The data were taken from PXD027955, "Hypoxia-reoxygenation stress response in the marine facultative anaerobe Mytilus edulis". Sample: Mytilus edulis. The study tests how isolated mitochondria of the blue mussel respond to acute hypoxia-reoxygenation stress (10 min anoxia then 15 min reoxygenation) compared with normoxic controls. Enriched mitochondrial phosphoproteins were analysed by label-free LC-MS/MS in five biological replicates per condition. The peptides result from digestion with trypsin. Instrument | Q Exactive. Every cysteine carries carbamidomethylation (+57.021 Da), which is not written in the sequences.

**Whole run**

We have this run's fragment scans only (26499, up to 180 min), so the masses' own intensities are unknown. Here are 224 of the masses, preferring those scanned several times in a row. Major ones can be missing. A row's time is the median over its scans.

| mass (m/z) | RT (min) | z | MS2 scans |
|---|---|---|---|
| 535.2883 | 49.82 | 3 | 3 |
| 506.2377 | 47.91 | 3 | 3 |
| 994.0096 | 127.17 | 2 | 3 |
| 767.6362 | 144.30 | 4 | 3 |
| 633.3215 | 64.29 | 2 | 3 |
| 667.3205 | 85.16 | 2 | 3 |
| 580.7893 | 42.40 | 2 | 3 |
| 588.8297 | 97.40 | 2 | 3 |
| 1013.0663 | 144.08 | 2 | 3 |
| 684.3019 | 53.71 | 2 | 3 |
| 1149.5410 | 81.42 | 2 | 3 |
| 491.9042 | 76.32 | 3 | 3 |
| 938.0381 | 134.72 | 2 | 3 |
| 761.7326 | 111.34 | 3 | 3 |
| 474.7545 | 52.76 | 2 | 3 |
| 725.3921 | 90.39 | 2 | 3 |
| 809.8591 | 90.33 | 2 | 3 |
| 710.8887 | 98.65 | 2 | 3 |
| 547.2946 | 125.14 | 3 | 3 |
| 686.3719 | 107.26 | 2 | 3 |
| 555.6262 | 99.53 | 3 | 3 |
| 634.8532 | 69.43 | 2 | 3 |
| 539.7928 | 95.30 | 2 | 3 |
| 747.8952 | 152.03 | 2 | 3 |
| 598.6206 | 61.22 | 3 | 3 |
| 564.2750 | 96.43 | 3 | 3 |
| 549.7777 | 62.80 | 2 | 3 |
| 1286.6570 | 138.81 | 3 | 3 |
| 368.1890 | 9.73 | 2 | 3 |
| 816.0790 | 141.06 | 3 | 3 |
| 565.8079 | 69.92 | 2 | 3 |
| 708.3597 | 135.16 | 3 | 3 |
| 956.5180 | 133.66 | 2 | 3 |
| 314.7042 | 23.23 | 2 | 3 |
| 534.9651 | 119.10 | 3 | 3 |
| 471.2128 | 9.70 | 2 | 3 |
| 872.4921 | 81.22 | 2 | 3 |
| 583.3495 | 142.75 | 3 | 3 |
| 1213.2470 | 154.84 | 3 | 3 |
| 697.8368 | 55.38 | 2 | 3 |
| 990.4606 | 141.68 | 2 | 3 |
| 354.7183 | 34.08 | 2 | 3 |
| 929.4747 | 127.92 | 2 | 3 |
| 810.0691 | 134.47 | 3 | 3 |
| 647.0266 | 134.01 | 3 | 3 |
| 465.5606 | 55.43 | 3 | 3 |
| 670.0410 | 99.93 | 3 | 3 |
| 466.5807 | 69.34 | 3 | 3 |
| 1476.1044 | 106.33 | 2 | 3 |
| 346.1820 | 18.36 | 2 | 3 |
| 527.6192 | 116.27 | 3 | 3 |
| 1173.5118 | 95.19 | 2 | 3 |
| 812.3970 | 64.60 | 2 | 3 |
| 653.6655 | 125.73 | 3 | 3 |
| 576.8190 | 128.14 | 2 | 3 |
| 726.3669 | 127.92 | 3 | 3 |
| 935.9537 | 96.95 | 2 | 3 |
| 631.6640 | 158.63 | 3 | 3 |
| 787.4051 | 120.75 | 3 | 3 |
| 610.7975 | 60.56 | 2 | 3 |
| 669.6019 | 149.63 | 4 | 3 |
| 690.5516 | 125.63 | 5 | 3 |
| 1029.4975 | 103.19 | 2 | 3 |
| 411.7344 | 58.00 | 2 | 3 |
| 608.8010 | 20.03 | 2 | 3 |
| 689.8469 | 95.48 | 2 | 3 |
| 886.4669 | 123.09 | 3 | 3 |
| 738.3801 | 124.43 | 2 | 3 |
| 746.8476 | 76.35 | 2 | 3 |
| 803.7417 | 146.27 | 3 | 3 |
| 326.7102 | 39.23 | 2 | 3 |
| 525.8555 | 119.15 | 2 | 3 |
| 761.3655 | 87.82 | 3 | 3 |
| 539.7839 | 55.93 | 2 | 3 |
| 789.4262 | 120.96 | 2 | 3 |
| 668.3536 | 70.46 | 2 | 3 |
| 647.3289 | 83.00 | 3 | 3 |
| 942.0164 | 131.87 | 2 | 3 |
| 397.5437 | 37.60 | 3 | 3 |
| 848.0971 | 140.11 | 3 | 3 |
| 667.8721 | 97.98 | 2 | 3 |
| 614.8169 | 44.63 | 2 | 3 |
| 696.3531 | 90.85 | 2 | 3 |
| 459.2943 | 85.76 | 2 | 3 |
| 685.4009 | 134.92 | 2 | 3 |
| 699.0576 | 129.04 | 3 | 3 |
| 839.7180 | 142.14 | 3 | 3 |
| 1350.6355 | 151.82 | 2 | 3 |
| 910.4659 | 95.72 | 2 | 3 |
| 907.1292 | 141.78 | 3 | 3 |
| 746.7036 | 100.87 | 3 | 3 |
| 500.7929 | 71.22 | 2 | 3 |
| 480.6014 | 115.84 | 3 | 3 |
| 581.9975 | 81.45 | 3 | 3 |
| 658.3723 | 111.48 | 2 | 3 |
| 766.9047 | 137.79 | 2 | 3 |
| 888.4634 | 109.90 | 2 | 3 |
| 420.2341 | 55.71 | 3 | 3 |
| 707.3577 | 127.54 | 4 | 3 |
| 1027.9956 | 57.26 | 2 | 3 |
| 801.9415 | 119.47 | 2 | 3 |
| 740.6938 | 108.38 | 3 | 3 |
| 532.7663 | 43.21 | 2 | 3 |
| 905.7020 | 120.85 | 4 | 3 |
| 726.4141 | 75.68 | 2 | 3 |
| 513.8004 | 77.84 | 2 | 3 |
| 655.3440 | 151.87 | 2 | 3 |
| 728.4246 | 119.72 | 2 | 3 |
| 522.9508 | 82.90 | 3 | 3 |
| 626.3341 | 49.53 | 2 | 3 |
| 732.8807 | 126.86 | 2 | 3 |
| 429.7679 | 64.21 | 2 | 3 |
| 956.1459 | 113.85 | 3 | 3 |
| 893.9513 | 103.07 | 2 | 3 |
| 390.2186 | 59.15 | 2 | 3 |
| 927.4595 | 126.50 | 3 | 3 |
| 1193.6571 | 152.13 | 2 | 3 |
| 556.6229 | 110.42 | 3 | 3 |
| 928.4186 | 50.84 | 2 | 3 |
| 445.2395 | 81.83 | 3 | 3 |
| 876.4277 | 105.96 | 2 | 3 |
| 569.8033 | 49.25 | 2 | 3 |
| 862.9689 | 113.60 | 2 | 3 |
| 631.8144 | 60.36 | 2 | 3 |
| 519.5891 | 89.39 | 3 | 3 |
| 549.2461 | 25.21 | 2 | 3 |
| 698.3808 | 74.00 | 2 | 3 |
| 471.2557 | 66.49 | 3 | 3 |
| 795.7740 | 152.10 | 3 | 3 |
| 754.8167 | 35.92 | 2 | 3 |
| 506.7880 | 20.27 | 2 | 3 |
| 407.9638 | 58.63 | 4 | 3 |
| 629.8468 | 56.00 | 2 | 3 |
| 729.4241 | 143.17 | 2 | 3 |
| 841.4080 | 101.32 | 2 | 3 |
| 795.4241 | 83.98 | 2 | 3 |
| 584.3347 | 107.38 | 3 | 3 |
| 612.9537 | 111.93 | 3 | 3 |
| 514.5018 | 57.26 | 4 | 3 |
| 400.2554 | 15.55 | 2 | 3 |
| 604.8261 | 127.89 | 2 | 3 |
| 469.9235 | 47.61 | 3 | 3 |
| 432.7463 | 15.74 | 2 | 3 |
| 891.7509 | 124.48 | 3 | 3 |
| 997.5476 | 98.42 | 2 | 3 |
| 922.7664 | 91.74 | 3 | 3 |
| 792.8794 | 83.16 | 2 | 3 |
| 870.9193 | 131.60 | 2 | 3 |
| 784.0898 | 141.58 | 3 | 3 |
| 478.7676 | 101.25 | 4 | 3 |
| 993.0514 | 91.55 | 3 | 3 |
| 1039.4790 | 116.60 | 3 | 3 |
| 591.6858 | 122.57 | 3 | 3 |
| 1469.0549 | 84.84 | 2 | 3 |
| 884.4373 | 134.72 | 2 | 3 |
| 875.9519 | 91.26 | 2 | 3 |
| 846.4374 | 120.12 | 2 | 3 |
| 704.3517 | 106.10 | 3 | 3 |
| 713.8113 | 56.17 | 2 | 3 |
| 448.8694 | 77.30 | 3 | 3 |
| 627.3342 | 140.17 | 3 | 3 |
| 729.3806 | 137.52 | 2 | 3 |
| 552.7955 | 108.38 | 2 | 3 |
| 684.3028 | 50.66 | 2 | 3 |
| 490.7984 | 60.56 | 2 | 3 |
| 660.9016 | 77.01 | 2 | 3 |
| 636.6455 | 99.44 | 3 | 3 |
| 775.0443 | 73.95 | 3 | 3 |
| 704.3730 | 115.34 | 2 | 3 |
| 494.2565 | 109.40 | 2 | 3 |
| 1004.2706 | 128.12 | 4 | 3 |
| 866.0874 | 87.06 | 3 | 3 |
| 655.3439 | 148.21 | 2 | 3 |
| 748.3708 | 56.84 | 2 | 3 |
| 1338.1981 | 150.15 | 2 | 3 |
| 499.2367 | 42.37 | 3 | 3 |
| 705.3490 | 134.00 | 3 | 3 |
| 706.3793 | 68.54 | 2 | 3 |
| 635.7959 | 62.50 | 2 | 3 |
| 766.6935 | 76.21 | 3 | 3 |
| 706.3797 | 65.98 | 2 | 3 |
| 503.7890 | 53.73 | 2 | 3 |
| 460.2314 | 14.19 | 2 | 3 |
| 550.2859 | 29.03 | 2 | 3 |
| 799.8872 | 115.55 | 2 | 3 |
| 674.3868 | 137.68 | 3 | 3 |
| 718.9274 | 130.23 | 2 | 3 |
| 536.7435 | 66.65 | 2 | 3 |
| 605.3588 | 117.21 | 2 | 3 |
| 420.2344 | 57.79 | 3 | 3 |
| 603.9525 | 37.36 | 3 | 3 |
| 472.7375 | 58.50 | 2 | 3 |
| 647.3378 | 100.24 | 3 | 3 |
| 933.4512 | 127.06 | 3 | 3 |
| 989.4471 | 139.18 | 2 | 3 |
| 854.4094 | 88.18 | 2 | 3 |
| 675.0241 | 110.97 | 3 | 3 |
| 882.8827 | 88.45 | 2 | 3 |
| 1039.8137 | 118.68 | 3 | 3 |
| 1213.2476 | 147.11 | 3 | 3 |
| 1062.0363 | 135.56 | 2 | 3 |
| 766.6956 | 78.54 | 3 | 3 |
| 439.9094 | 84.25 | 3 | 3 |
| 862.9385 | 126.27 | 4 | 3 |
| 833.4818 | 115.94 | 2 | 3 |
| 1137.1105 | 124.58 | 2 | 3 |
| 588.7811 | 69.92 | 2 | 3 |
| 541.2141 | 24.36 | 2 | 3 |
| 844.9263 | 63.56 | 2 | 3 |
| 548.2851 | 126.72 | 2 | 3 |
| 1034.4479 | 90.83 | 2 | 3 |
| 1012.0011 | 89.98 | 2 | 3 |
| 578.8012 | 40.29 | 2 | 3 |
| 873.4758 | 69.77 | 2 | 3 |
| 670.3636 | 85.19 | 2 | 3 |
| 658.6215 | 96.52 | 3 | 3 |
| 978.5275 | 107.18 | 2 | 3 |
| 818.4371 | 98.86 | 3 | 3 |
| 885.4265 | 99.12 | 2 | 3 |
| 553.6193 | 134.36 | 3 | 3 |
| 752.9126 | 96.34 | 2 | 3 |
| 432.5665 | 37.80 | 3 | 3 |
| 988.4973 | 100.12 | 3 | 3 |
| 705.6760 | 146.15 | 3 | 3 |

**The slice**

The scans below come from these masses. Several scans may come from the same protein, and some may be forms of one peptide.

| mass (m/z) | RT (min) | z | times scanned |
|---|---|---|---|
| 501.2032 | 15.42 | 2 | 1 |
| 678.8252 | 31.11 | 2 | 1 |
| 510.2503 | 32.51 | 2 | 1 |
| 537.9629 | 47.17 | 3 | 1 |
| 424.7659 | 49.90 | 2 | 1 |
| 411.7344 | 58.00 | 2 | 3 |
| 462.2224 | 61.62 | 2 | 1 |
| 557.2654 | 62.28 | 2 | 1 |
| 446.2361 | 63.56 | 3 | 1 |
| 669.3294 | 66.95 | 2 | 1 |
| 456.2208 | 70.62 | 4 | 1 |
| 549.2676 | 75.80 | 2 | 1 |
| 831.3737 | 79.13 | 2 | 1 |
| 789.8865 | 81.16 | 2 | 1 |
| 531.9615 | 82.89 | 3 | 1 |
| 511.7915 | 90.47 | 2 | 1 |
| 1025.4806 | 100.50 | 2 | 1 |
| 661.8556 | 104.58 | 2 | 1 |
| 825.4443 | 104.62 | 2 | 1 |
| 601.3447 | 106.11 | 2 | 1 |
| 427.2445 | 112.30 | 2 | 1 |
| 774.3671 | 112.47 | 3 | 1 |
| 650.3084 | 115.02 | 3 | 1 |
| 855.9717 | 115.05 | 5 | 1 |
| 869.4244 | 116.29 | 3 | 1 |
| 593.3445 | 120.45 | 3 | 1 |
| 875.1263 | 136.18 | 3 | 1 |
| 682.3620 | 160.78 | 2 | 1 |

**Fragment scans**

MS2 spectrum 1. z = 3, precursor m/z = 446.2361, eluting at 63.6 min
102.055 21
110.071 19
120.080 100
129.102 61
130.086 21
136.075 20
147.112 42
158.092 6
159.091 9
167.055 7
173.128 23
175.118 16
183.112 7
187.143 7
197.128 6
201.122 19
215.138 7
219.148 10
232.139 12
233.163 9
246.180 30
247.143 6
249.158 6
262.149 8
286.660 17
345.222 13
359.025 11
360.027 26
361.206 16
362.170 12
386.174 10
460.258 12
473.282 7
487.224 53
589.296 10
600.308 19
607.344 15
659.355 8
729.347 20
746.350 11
Top candidate: not identified

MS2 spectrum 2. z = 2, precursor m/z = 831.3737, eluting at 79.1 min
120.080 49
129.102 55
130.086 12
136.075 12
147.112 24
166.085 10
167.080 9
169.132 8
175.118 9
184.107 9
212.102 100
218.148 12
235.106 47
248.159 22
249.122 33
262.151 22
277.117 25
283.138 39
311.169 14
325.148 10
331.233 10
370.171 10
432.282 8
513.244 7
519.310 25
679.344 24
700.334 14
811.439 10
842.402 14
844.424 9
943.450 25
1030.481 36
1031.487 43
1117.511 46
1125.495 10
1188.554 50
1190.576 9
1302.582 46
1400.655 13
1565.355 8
Top candidate: DFPNASSTYCSTLAK [secure]
From: NFU1 iron-sulfur cluster scaffold homolog, mitochondrial (MEDL_25145, A0A8S3RXF6)
Identified fragments:
120.080  immonium F
129.102  y1-H2O+
130.086  y1-NH3+
136.075  immonium Y
147.112  y1+
184.107  internal PN-CO
212.102  internal PN
218.148  y2+
235.106  a2+
283.138  internal PNA
331.233  y3+
370.171  internal PNAS
432.282  y4+
519.310  y5+
679.344  y6+
700.334  y13++
842.402  y7+
943.450  y8+
1030.481  y9+
1031.487  y9+ isotope
1117.511  y10+
1188.554  y11+
1302.582  y12+

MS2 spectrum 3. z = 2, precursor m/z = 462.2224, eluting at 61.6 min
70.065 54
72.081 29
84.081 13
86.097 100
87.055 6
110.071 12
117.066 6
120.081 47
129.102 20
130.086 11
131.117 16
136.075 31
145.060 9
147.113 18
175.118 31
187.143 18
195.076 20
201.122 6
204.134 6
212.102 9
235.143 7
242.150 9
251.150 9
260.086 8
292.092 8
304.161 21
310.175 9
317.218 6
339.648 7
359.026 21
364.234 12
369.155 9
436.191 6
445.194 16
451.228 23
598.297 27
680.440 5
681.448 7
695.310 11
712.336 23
Top candidate: NPNFFER [secure]
From: Transmembrane protein 43 (MEDL_10933, A0A8S3QMJ4)
Identified fragments:
70.065  immonium P
87.055  a1+
120.081  immonium F
175.118  y1+
195.076  b2-NH3+
212.102  b2+
304.161  y2+
451.228  y3+
598.297  y4+
695.310  y5-NH3+
712.336  y5+

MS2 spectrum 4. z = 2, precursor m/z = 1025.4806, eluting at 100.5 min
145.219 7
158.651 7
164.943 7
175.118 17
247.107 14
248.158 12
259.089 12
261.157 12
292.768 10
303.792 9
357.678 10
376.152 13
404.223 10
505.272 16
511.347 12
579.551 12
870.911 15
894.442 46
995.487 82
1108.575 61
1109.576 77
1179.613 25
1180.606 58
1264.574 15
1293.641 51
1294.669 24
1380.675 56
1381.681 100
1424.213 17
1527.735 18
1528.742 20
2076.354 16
Top candidate: YTEEFSNALTNFQTTQR [secure]
From: STX7 (MEDL_2461, A0A8S3PSF1)
Identified fragments:
175.118  y1+
247.107  b2-H2O+
259.089  internal EE
376.152  b3-H2O+
404.223  y3+
505.272  y4+
894.442  y7+
995.487  y8+
1108.575  y9+
1109.576  y9+ isotope
1179.613  y10+
1293.641  y11+
1380.675  y12+
1527.735  y13+
1528.742  y13+ isotope

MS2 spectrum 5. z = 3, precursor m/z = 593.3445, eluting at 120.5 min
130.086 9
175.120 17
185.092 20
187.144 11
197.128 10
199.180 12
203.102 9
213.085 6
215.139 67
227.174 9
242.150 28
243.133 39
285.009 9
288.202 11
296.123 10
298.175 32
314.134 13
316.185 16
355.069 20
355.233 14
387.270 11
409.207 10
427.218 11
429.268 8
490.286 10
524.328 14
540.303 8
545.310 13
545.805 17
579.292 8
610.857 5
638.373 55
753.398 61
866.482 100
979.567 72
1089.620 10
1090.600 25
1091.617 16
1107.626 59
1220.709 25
Top candidate: IETTLLQIIDNHVIR [secure]
From: Large ribosomal subunit protein uL3m (MEDL_61899, A0A8S3V8X9)
Identified fragments:
175.120  y1+
185.092  internal TT-H2O
199.180  internal LL-CO
203.102  internal TT
215.139  a2+
227.174  internal LL
242.150  internal LQ
243.133  b2+
288.202  y2+
316.185  a3+
355.233  internal LLQ
387.270  y3+
427.218  b4-H2O+
429.268  internal TTLL
490.286  y8++
524.328  y4+
540.303  b5-H2O+
545.310  y9-H2O++
545.805  y9-NH3++
610.857  y10++
638.373  y5+
753.398  y6+
866.482  y7+
979.567  y8+
1089.620  y9-H2O+
1090.600  y9-NH3+
1107.626  y9+
1220.709  y10+

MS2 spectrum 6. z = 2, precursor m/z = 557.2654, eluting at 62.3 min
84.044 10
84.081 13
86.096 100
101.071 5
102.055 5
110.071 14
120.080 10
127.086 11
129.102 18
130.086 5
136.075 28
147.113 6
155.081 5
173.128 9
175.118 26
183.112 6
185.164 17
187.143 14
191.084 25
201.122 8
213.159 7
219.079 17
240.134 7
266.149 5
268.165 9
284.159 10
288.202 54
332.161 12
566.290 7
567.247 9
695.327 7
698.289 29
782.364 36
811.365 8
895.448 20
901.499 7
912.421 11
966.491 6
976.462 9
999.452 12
Top candidate: M(+15.99)ALSEYDIR [secure]
From: Transmembrane 9 superfamily member (MEDL_6781, A0A8S3QA49)
Identified fragments:
84.044  immonium E-H2O
86.096  immonium L/I
102.055  immonium E
136.075  immonium Y
155.081  b2-CH4SO+
173.128  internal LS-CO
175.118  y1+
183.112  internal LS-H2O
191.084  a2+
201.122  internal LS
219.079  b2+
268.165  b3-CH4SO+
288.202  y2+
332.161  b3+
566.290  y4+
695.327  y5+
782.364  y6+
895.448  y7+
966.491  y8+

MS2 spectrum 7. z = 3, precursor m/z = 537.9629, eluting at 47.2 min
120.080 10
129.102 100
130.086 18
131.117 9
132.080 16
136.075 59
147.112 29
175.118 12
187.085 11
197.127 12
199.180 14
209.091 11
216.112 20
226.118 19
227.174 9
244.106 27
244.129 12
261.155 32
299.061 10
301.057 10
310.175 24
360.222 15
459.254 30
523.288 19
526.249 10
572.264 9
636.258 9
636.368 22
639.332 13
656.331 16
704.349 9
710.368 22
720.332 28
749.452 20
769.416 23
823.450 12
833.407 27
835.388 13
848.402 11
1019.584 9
Top candidate: YKDNDKVILYVNK [secure]
From: Transmembrane 9 superfamily member (MEDL_6781, A0A8S3QA49)
Identified fragments:
129.102  y1-H2O+
130.086  y1-NH3+
136.075  immonium Y
147.112  y1+
244.129  y2-NH3+
261.155  y2+
310.175  y5-NH3++
360.222  y3+
523.288  y4+
636.258  b5+
636.368  y5+
749.452  y6+

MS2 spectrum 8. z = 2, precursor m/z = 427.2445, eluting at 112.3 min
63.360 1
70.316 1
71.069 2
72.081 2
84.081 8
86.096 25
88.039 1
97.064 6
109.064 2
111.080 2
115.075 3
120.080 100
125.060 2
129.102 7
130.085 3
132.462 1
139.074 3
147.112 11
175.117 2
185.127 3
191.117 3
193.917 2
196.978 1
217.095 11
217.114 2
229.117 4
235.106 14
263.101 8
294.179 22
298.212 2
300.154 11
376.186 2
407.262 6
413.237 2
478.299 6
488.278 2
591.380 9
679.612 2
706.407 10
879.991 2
Top candidate: FDLAIFK [secure]
From: Uncharacterized protein (MEDL_10631, A0A8S3QH95)
Identified fragments:
84.081  immonium K-NH3
86.096  immonium L/I
88.039  immonium D
120.080  immonium F
129.102  y1-H2O+
130.085  y1-NH3+
147.112  y1+
185.127  internal LA
229.117  internal DL
235.106  a2+
263.101  b2+
294.179  y2+
298.212  internal LAI
300.154  internal DLA
376.186  b3+
407.262  y3+
413.237  internal DLAI
478.299  y4+
591.380  y5+
706.407  y6+

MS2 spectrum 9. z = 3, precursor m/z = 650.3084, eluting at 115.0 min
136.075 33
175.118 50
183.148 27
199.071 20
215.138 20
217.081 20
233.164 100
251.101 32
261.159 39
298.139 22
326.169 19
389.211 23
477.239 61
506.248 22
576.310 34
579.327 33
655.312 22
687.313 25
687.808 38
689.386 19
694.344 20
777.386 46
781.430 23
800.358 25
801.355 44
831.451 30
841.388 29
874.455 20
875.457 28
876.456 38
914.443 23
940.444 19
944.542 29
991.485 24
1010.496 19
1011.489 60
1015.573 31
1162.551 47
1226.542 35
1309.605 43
Top candidate: FLESVFGNDVM(+15.99)DEFKR [secure]
From: Uncharacterized protein (MEDL_10631, A0A8S3QH95)
Identified fragments:
175.118  y1+
233.164  a2+
261.159  b2+
477.239  b4+
576.310  b5+
579.327  y4+
655.312  y11-CH4SO++
687.313  y11++
694.344  y5+
777.386  y6-CH4SO+
841.388  y6+
876.456  y7-CH4SO+
940.444  y7+
991.485  y8-CH4SO+
1162.551  y10-CH4SO+
1226.542  y10+

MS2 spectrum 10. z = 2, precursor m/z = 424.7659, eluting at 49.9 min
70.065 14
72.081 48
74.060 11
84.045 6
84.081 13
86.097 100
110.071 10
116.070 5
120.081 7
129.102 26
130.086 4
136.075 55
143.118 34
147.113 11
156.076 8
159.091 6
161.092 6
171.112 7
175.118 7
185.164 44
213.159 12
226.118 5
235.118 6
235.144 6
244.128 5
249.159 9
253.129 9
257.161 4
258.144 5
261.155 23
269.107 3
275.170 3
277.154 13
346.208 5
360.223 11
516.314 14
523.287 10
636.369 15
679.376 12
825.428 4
Against scan 7, this peptide measures about 763.35 Da lighter. Shared peaks include that scan's y1+, y2+, y3+, y4+ and y5+.
Top candidate: VILYVNK [secure]
From: Transmembrane 9 superfamily member (MEDL_6781, A0A8S3QA49)
Identified fragments:
72.081  immonium V
84.081  immonium K-NH3
86.097  immonium L/I
129.102  y1-H2O+
130.086  y1-NH3+
136.075  immonium Y
147.113  y1+
185.164  a2+
213.159  b2+
244.128  y2-NH3+
249.159  internal LY-CO
261.155  y2+
277.154  internal LY
360.223  y3+
523.287  y4+
636.369  y5+

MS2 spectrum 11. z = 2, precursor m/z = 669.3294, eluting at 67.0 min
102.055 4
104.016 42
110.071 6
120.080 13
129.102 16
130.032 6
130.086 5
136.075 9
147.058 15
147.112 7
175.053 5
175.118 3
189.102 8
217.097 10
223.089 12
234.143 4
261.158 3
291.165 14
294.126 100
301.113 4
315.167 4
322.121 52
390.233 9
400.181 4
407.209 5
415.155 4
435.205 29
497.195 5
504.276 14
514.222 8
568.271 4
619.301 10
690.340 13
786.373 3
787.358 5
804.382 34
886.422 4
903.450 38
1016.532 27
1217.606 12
Top candidate: not identified

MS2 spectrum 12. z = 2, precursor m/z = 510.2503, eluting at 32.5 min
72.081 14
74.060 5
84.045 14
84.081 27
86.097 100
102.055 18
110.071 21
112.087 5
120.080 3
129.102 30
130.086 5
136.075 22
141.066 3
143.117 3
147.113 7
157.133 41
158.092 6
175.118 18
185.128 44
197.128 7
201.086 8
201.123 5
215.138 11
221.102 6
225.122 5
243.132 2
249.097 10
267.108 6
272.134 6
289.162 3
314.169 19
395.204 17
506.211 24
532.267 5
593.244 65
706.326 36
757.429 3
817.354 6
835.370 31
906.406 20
Top candidate: LAELSGCNR [secure]
From: L-2-hydroxyglutarate dehydrogenase, mitochondrial (MEDL_41068, A0A8S3TBA5)
Identified fragments:
84.045  immonium E-H2O
86.097  immonium L/I
102.055  immonium E
112.087  immonium R-NH3
157.133  a2+
158.092  y1-NH3+
175.118  y1+
185.128  b2+
201.086  internal AE
201.123  internal LS
215.138  internal EL-CO
225.122  internal EL-H2O
243.132  internal EL
272.134  y2-NH3+
289.162  y2+
314.169  b3+
506.211  y4+
593.244  y5+
706.326  y6+
817.354  y7-H2O+
835.370  y7+
906.406  y8+

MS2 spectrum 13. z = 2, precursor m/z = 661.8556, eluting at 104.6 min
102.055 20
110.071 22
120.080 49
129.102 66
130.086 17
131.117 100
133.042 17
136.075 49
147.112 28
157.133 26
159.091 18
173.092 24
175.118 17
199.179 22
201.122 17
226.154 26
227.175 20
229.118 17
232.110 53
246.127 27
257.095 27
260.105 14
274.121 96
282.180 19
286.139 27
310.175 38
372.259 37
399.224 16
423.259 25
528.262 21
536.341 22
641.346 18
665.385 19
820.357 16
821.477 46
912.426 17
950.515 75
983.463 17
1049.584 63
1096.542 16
Top candidate: LCVEGVELLYK [secure]
From: L-2-hydroxyglutarate dehydrogenase, mitochondrial (MEDL_41068, A0A8S3TBA5)
Identified fragments:
102.055  immonium E
129.102  y1-H2O+
130.086  y1-NH3+
133.042  immonium C(cam)
136.075  immonium Y
147.112  y1+
246.127  a2+
274.121  b2+
286.139  internal VEG
310.175  y2+
399.224  internal GVEL
423.259  y3+
536.341  y4+
665.385  y5+
821.477  y7+
950.515  y8+
1049.584  y9+

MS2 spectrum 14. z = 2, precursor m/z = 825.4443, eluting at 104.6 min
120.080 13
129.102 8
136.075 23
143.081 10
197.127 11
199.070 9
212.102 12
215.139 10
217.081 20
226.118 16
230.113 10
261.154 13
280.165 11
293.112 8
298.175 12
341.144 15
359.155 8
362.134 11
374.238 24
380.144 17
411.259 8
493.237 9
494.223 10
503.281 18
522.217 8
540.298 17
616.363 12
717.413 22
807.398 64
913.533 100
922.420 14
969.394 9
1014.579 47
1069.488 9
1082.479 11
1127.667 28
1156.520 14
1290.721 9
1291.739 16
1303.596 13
Top candidate: unidentified

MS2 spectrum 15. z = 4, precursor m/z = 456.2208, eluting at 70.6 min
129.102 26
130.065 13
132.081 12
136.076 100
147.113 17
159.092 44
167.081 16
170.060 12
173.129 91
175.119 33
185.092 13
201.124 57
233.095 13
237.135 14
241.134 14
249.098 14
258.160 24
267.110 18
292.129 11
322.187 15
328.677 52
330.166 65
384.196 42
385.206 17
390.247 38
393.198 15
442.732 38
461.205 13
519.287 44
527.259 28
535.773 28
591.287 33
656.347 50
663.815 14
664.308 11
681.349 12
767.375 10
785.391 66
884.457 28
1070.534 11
Top candidate: TVEMYQWVEHESKR [secure]
From: Transmembrane protein 43 (MEDL_10933, A0A8S3QMJ4)
Identified fragments:
136.076  immonium Y
159.092  immonium W
173.129  a2+
175.119  y1+
201.124  b2+
249.098  internal EH-H2O
267.110  internal EH
292.129  internal YQ
328.677  y5++
330.166  b3+
384.196  y6-H2O++
390.247  y3+
393.198  y6++
442.732  y7++
461.205  b4+
519.287  y4+
527.259  y8-NH3++
535.773  y8++
591.287  y9-NH3++
656.347  y5+
767.375  y6-H2O+
785.391  y6+
884.457  y7+
1070.534  y8+

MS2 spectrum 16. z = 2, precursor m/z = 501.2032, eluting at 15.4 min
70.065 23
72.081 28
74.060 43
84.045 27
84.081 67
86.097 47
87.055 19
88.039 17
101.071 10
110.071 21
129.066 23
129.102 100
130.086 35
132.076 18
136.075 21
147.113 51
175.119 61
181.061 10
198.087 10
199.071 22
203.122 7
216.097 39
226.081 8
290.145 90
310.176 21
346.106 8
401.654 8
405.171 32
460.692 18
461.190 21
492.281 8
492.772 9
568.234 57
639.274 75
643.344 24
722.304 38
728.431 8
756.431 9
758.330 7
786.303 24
Top candidate: TNM(+15.99)AYDDR [secure]
From: Transmembrane 9 superfamily member (MEDL_6781, A0A8S3QA49)
Identified fragments:
74.060  a1+
87.055  immonium N
88.039  immonium D
136.075  immonium Y
175.119  y1+
198.087  b2-H2O+
199.071  b2-NH3+
216.097  b2+
290.145  y2+
346.106  b3-NH3+
405.171  y3+
568.234  y4+
639.274  y5+
722.304  y6-CH4SO+
786.303  y6+

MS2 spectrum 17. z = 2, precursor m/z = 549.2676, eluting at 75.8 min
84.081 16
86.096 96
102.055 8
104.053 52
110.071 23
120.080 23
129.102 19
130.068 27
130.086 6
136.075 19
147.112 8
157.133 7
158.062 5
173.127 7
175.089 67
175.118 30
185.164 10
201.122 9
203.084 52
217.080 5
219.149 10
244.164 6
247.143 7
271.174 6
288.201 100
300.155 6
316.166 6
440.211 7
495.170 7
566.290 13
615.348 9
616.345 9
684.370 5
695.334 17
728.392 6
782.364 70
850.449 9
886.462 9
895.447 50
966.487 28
Against scan 6, this peptide measures about 16.00 Da lighter. Shared peaks include scan 6's y1+, y2+, y4+, y5+, y6+, y7+ and y8+. Moved by the same mass: that scan's b2+ to 203.084, b3+ to 316.166.
Top candidate: MALSEYDIR [secure]
From: Transmembrane 9 superfamily member (MEDL_6781, A0A8S3QA49)
Identified fragments:
86.096  immonium L/I
102.055  immonium E
104.053  immonium M
136.075  immonium Y
173.127  internal LS-CO
175.089  a2+
175.118  y1+
201.122  internal LS
203.084  b2+
217.080  internal SE
271.174  y2-NH3+
288.201  y2+
316.166  b3+
495.170  internal SEYD
566.290  y4+
695.334  y5+
782.364  y6+
895.447  y7+
966.487  y8+

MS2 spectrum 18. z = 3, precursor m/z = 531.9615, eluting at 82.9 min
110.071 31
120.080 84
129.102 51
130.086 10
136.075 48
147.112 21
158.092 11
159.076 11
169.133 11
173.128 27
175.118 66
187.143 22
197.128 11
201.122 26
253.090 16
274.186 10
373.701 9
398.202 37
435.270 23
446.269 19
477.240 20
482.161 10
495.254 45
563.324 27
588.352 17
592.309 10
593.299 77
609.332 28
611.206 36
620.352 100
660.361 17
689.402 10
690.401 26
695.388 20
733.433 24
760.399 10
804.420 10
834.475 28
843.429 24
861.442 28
Top candidate: KPDGPPPATLGQLFR [secure]
From: ABCB1 (MEDL_34755, A0A8S3SME4)
Identified fragments:
120.080  immonium F
158.092  y1-NH3+
175.118  y1+
398.202  b4+
435.270  y3+
477.240  b5-H2O+
495.254  b5+
563.324  y4+
592.309  b6+
620.352  y5+
733.433  y6+
760.399  b8+
834.475  y7+
843.429  b9-H2O+
861.442  b9+

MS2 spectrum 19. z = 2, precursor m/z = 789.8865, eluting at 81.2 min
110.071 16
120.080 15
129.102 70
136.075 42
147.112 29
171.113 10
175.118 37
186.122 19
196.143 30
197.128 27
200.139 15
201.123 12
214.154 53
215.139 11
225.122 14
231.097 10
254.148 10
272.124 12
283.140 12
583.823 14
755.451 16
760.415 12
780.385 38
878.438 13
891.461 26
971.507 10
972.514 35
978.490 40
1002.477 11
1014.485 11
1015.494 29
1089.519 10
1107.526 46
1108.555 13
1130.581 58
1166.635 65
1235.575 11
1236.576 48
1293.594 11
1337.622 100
Top candidate: QITEESMEIETIR [secure]
From: Uncharacterized protein (MEDL_55050, A0A8S3UAU5)
Identified fragments:
175.118  y1+
214.154  a2+
225.122  b2-NH3+
760.415  y6+
891.461  y7+
978.490  y8+
1089.519  y9-H2O+
1107.526  y9+
1236.576  y10+
1337.622  y11+

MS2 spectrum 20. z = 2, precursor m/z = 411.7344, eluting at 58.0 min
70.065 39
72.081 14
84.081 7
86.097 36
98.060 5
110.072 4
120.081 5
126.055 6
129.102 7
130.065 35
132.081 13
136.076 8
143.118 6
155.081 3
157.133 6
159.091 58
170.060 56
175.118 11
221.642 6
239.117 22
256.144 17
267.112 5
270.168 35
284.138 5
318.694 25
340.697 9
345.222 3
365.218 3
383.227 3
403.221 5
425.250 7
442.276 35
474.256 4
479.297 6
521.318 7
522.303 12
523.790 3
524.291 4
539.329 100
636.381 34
Top candidate: WPPPGIR [secure]
From: Cytochrome c oxidase subunit 3 (COIII, P41775)
Identified fragments:
70.065  immonium P
86.097  immonium L/I
155.081  internal PG
159.091  immonium W
175.118  y1+
221.642  y4++
256.144  a2+
270.168  y5++
284.138  b2+
318.694  y6++
345.222  y3+
365.218  internal PPGI
403.221  precursor-NH3++
425.250  y4-NH3+
442.276  y4+
522.303  y5-NH3+
539.329  y5+
636.381  y6+

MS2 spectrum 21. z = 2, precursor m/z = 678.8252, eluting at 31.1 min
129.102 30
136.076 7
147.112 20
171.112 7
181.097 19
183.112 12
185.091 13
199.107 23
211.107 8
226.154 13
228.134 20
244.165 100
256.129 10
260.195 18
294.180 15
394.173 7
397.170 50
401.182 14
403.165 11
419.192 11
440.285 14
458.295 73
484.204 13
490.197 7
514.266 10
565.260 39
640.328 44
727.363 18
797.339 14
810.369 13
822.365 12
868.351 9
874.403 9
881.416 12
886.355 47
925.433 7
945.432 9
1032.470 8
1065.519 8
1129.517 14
Top candidate: INPSAM(+15.99)SPPSDPK [secure]
From: Transmembrane protein 43 (MEDL_10933, A0A8S3QMJ4)
Identified fragments:
129.102  y1-H2O+
147.112  y1+
211.107  b2-NH3+
226.154  y2-H2O+
228.134  b2+
244.165  y2+
256.129  internal PSA
397.170  internal PPSD
403.165  internal PSAM(+15.99)
490.197  internal PSAM(+15.99)S
565.260  y11++
640.328  y6+
727.363  y7+
797.339  b8-NH3+
874.403  y8+
945.432  y9+
1032.470  y10+
1065.519  y11-CH4SO+
1129.517  y11+

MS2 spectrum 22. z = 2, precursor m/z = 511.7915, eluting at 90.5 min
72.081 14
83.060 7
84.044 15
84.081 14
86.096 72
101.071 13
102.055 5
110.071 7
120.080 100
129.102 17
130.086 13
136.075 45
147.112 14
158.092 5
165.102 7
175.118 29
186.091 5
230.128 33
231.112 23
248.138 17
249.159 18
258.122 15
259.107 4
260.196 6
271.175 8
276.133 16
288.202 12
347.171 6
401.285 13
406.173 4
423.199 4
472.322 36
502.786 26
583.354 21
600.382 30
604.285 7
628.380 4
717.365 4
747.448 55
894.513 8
Top candidate: QFFQAILR [secure]
From: ABCB1 (MEDL_34755, A0A8S3SME4)
Identified fragments:
84.044  immonium Q-NH3
86.096  immonium L/I
101.071  a1+
120.080  immonium F
158.092  y1-NH3+
175.118  y1+
248.138  a2+
258.122  b2-H2O+
259.107  b2-NH3+
271.175  y2-NH3+
276.133  b2+
288.202  y2+
347.171  internal FQA
401.285  y3+
406.173  b3-NH3+
423.199  b3+
472.322  y4+
502.786  precursor-H2O++
583.354  y5-NH3+
600.382  y5+
604.285  b5-H2O+
717.365  b6-H2O+
747.448  y6+
894.513  y7+

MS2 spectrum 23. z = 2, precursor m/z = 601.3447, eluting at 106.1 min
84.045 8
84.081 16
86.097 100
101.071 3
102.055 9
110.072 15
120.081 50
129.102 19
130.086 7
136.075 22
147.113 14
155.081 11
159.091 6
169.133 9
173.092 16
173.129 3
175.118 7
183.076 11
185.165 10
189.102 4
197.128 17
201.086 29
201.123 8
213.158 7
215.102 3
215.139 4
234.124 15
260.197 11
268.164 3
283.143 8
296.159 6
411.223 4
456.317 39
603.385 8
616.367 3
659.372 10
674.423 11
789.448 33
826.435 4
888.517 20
Top candidate: EAIVDAFPVIK [secure]
From: Uncharacterized protein (MEDL_10631, A0A8S3QH95)
Identified fragments:
84.045  immonium E-H2O
84.081  immonium K-NH3
86.097  immonium L/I
102.055  a1+
120.081  immonium F
129.102  y1-H2O+
130.086  y1-NH3+
147.113  y1+
169.133  internal PV-CO
173.092  a2+
183.076  b2-H2O+
185.165  internal IV-CO
197.128  internal PV
201.086  b2+
213.158  internal IV
215.102  internal VD
260.197  y2+
296.159  b3-H2O+
456.317  y4+
603.385  y5+
674.423  y6+
789.448  y7+
888.517  y8+

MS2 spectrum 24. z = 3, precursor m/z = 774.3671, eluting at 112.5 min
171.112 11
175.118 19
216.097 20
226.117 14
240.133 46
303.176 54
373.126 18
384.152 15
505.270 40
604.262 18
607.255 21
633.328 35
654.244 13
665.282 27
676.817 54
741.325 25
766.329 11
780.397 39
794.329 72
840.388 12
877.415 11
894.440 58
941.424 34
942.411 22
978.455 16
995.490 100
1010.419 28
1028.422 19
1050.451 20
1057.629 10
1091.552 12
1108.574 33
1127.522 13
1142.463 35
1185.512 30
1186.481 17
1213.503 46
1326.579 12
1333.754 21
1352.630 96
Relative to scan 4, the neutral mass is about 271.13 Da heavier. Recurring here: scan 4's y1+, y4+, y7+, y8+ and y9+.
Top candidate: DRYTEEFSNALTNFQTTQR [secure]
From: STX7 (MEDL_2461, A0A8S3PSF1)
Identified fragments:
175.118  y1+
216.097  internal TN
303.176  y2+
505.270  y4+
607.255  b10++
633.328  y5+
665.282  b5+
766.329  a6+
780.397  y6+
794.329  b6+
877.415  y7-NH3+
894.440  y7+
978.455  y8-NH3+
995.490  y8+
1010.419  b8-H2O+
1028.422  b8+
1091.552  y9-NH3+
1108.574  y9+
1142.463  b9+
1185.512  a10+
1213.503  b10+
1326.579  b11+

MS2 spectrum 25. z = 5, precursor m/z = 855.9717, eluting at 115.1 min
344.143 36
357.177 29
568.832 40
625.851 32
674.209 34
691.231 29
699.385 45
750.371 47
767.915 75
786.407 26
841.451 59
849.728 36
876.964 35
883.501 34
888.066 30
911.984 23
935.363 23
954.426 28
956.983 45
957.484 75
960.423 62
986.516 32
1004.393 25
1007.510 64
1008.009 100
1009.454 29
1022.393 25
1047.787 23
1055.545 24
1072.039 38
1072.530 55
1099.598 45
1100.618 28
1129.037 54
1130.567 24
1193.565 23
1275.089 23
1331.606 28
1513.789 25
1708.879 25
Top candidate: no peptide assigned

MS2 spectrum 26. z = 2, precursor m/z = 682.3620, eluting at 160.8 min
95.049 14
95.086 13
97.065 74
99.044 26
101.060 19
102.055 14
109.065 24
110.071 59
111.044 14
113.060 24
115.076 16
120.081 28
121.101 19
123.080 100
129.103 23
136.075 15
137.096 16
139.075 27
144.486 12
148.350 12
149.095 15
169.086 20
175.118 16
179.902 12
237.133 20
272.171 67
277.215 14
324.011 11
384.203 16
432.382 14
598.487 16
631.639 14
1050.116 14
Top candidate: none found

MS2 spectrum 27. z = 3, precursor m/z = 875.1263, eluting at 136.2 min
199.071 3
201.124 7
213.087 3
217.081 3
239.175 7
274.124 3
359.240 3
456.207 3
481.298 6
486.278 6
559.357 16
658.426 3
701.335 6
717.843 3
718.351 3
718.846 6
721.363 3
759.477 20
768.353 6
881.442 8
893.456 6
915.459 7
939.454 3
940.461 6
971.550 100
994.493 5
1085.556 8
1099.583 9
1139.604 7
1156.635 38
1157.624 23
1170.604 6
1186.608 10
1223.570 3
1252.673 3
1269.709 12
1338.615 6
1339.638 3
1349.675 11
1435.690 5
Top candidate: VTFEYAGISGESLLGQPDTVSIIAR [probable]
From: Transmembrane protein 43 (MEDL_10933, A0A8S3QMJ4)
Identified fragments:
199.071  internal ES-H2O
201.124  b2+
213.087  internal PD
217.081  internal ES
359.240  y3+
486.278  y9++
559.357  y5+
658.426  y6+
759.477  y7+
768.353  b7+
881.442  b8+
971.550  y9+
1139.604  y11-NH3+
1156.635  y11+
1223.570  b12-H2O+
1269.709  y12+

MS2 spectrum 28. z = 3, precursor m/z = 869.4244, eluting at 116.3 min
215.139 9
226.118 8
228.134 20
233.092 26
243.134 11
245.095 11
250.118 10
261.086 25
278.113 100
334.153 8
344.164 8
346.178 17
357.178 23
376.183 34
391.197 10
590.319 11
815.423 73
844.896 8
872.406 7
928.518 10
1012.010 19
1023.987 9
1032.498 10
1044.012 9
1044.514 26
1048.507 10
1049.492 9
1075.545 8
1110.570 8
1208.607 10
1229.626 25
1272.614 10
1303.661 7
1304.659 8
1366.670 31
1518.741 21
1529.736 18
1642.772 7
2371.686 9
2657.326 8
Top candidate: YNIEPM(+15.99)VTLYHWDLPQTINDK [secure]
From: beta-glucosidase (MEDL_24488, A0A8S3RP85)
Identified fragments:
215.139  internal TL
226.118  internal PQ
228.134  internal NI
243.134  internal IE
245.095  internal PM(+15.99)
250.118  a2+
261.086  b2-NH3+
278.113  b2+
344.164  internal PM(+15.99)V
357.178  internal NIE
376.183  y3+
391.197  b3+
590.319  y5+
815.423  y7+
928.518  y8+
1012.010  y17-CH4SO++
1044.012  y17++
1229.626  y10+
1366.670  y11+
1529.736  y12+

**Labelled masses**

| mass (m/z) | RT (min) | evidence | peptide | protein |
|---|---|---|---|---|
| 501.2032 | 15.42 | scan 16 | TNM(+15.99)AYDDR | Transmembrane 9 superfamily member (A0A8S3QA49) |
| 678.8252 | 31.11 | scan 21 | INPSAM(+15.99)SPPSDPK | Transmembrane protein 43 (A0A8S3QMJ4) |
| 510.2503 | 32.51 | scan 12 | LAELSGCNR | L-2-hydroxyglutarate dehydrogenase, mitochondrial (A0A8S3TBA5) |
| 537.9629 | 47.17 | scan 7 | YKDNDKVILYVNK | Transmembrane 9 superfamily member (A0A8S3QA49) |
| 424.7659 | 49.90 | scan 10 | VILYVNK | Transmembrane 9 superfamily member (A0A8S3QA49) |
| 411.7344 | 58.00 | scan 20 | WPPPGIR | COIII |
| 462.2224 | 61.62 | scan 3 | NPNFFER | Transmembrane protein 43 (A0A8S3QMJ4) |
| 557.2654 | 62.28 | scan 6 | M(+15.99)ALSEYDIR | Transmembrane 9 superfamily member (A0A8S3QA49) |
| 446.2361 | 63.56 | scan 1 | no label | - |
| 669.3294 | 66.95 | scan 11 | no label | - |
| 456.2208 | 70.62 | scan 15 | TVEMYQWVEHESKR | Transmembrane protein 43 (A0A8S3QMJ4) |
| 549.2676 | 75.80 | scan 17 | MALSEYDIR | Transmembrane 9 superfamily member (A0A8S3QA49) |
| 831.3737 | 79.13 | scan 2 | DFPNASSTYCSTLAK | NFU1 iron-sulfur cluster scaffold homolog, mitochondrial (A0A8S3RXF6) |
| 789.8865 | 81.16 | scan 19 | QITEESMEIETIR | Uncharacterized protein (A0A8S3UAU5) |
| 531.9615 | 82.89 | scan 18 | KPDGPPPATLGQLFR | ABCB1 (A0A8S3SME4) |
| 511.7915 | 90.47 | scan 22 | QFFQAILR | ABCB1 (A0A8S3SME4) |
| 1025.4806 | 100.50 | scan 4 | YTEEFSNALTNFQTTQR | STX7 (A0A8S3PSF1) |
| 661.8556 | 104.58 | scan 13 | LCVEGVELLYK | L-2-hydroxyglutarate dehydrogenase, mitochondrial (A0A8S3TBA5) |
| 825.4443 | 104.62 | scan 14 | no label | - |
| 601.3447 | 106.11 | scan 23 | EAIVDAFPVIK | Uncharacterized protein (A0A8S3QH95) |
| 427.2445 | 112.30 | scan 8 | FDLAIFK | Uncharacterized protein (A0A8S3QH95) |
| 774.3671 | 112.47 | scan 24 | DRYTEEFSNALTNFQTTQR | STX7 (A0A8S3PSF1) |
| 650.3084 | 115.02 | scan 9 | FLESVFGNDVM(+15.99)DEFKR | Uncharacterized protein (A0A8S3QH95) |
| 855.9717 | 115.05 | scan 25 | no label | - |
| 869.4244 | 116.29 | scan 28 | YNIEPM(+15.99)VTLYHWDLPQTINDK | beta-glucosidase (A0A8S3RP85) |
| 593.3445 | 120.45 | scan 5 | IETTLLQIIDNHVIR | Large ribosomal subunit protein uL3m (A0A8S3V8X9) |
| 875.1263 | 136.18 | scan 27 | VTFEYAGISGESLLGQPDTVSIIAR | Transmembrane protein 43 (A0A8S3QMJ4) |
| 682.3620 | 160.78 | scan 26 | no label | - |

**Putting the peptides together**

- Scans 3, 15, 21 and 27: 4 peptides of Transmembrane protein 43 (MEDL_10933, A0A8S3QMJ4). These scans cover residues 28-34, 124-137, 212-224 and 248-272 of its 391 residues.
- Scans 4 and 24: 2 peptides of STX7 (MEDL_2461, A0A8S3PSF1). These scans cover residues 310-328 of its 495 residues.
- Scans 6, 7, 10, 16 and 17: 4 peptides of Transmembrane 9 superfamily member (MEDL_6781, A0A8S3QA49). These scans cover residues 21-33, 73-81 and 194-201 of its 563 residues.
- Scans 8, 9 and 23: 3 peptides of Uncharacterized protein (MEDL_10631, A0A8S3QH95). These scans cover residues 824-839, 909-915 and 958-968 of its 1329 residues.
- Scans 12 and 13: 2 peptides of L-2-hydroxyglutarate dehydrogenase, mitochondrial (MEDL_41068, A0A8S3TBA5). These scans cover residues 52-62 and 205-213 of its 569 residues.
- Scans 18 and 22: 2 peptides of ABCB1 (MEDL_34755, A0A8S3SME4). These scans cover residues 34-48 and 155-162 of its 585 residues.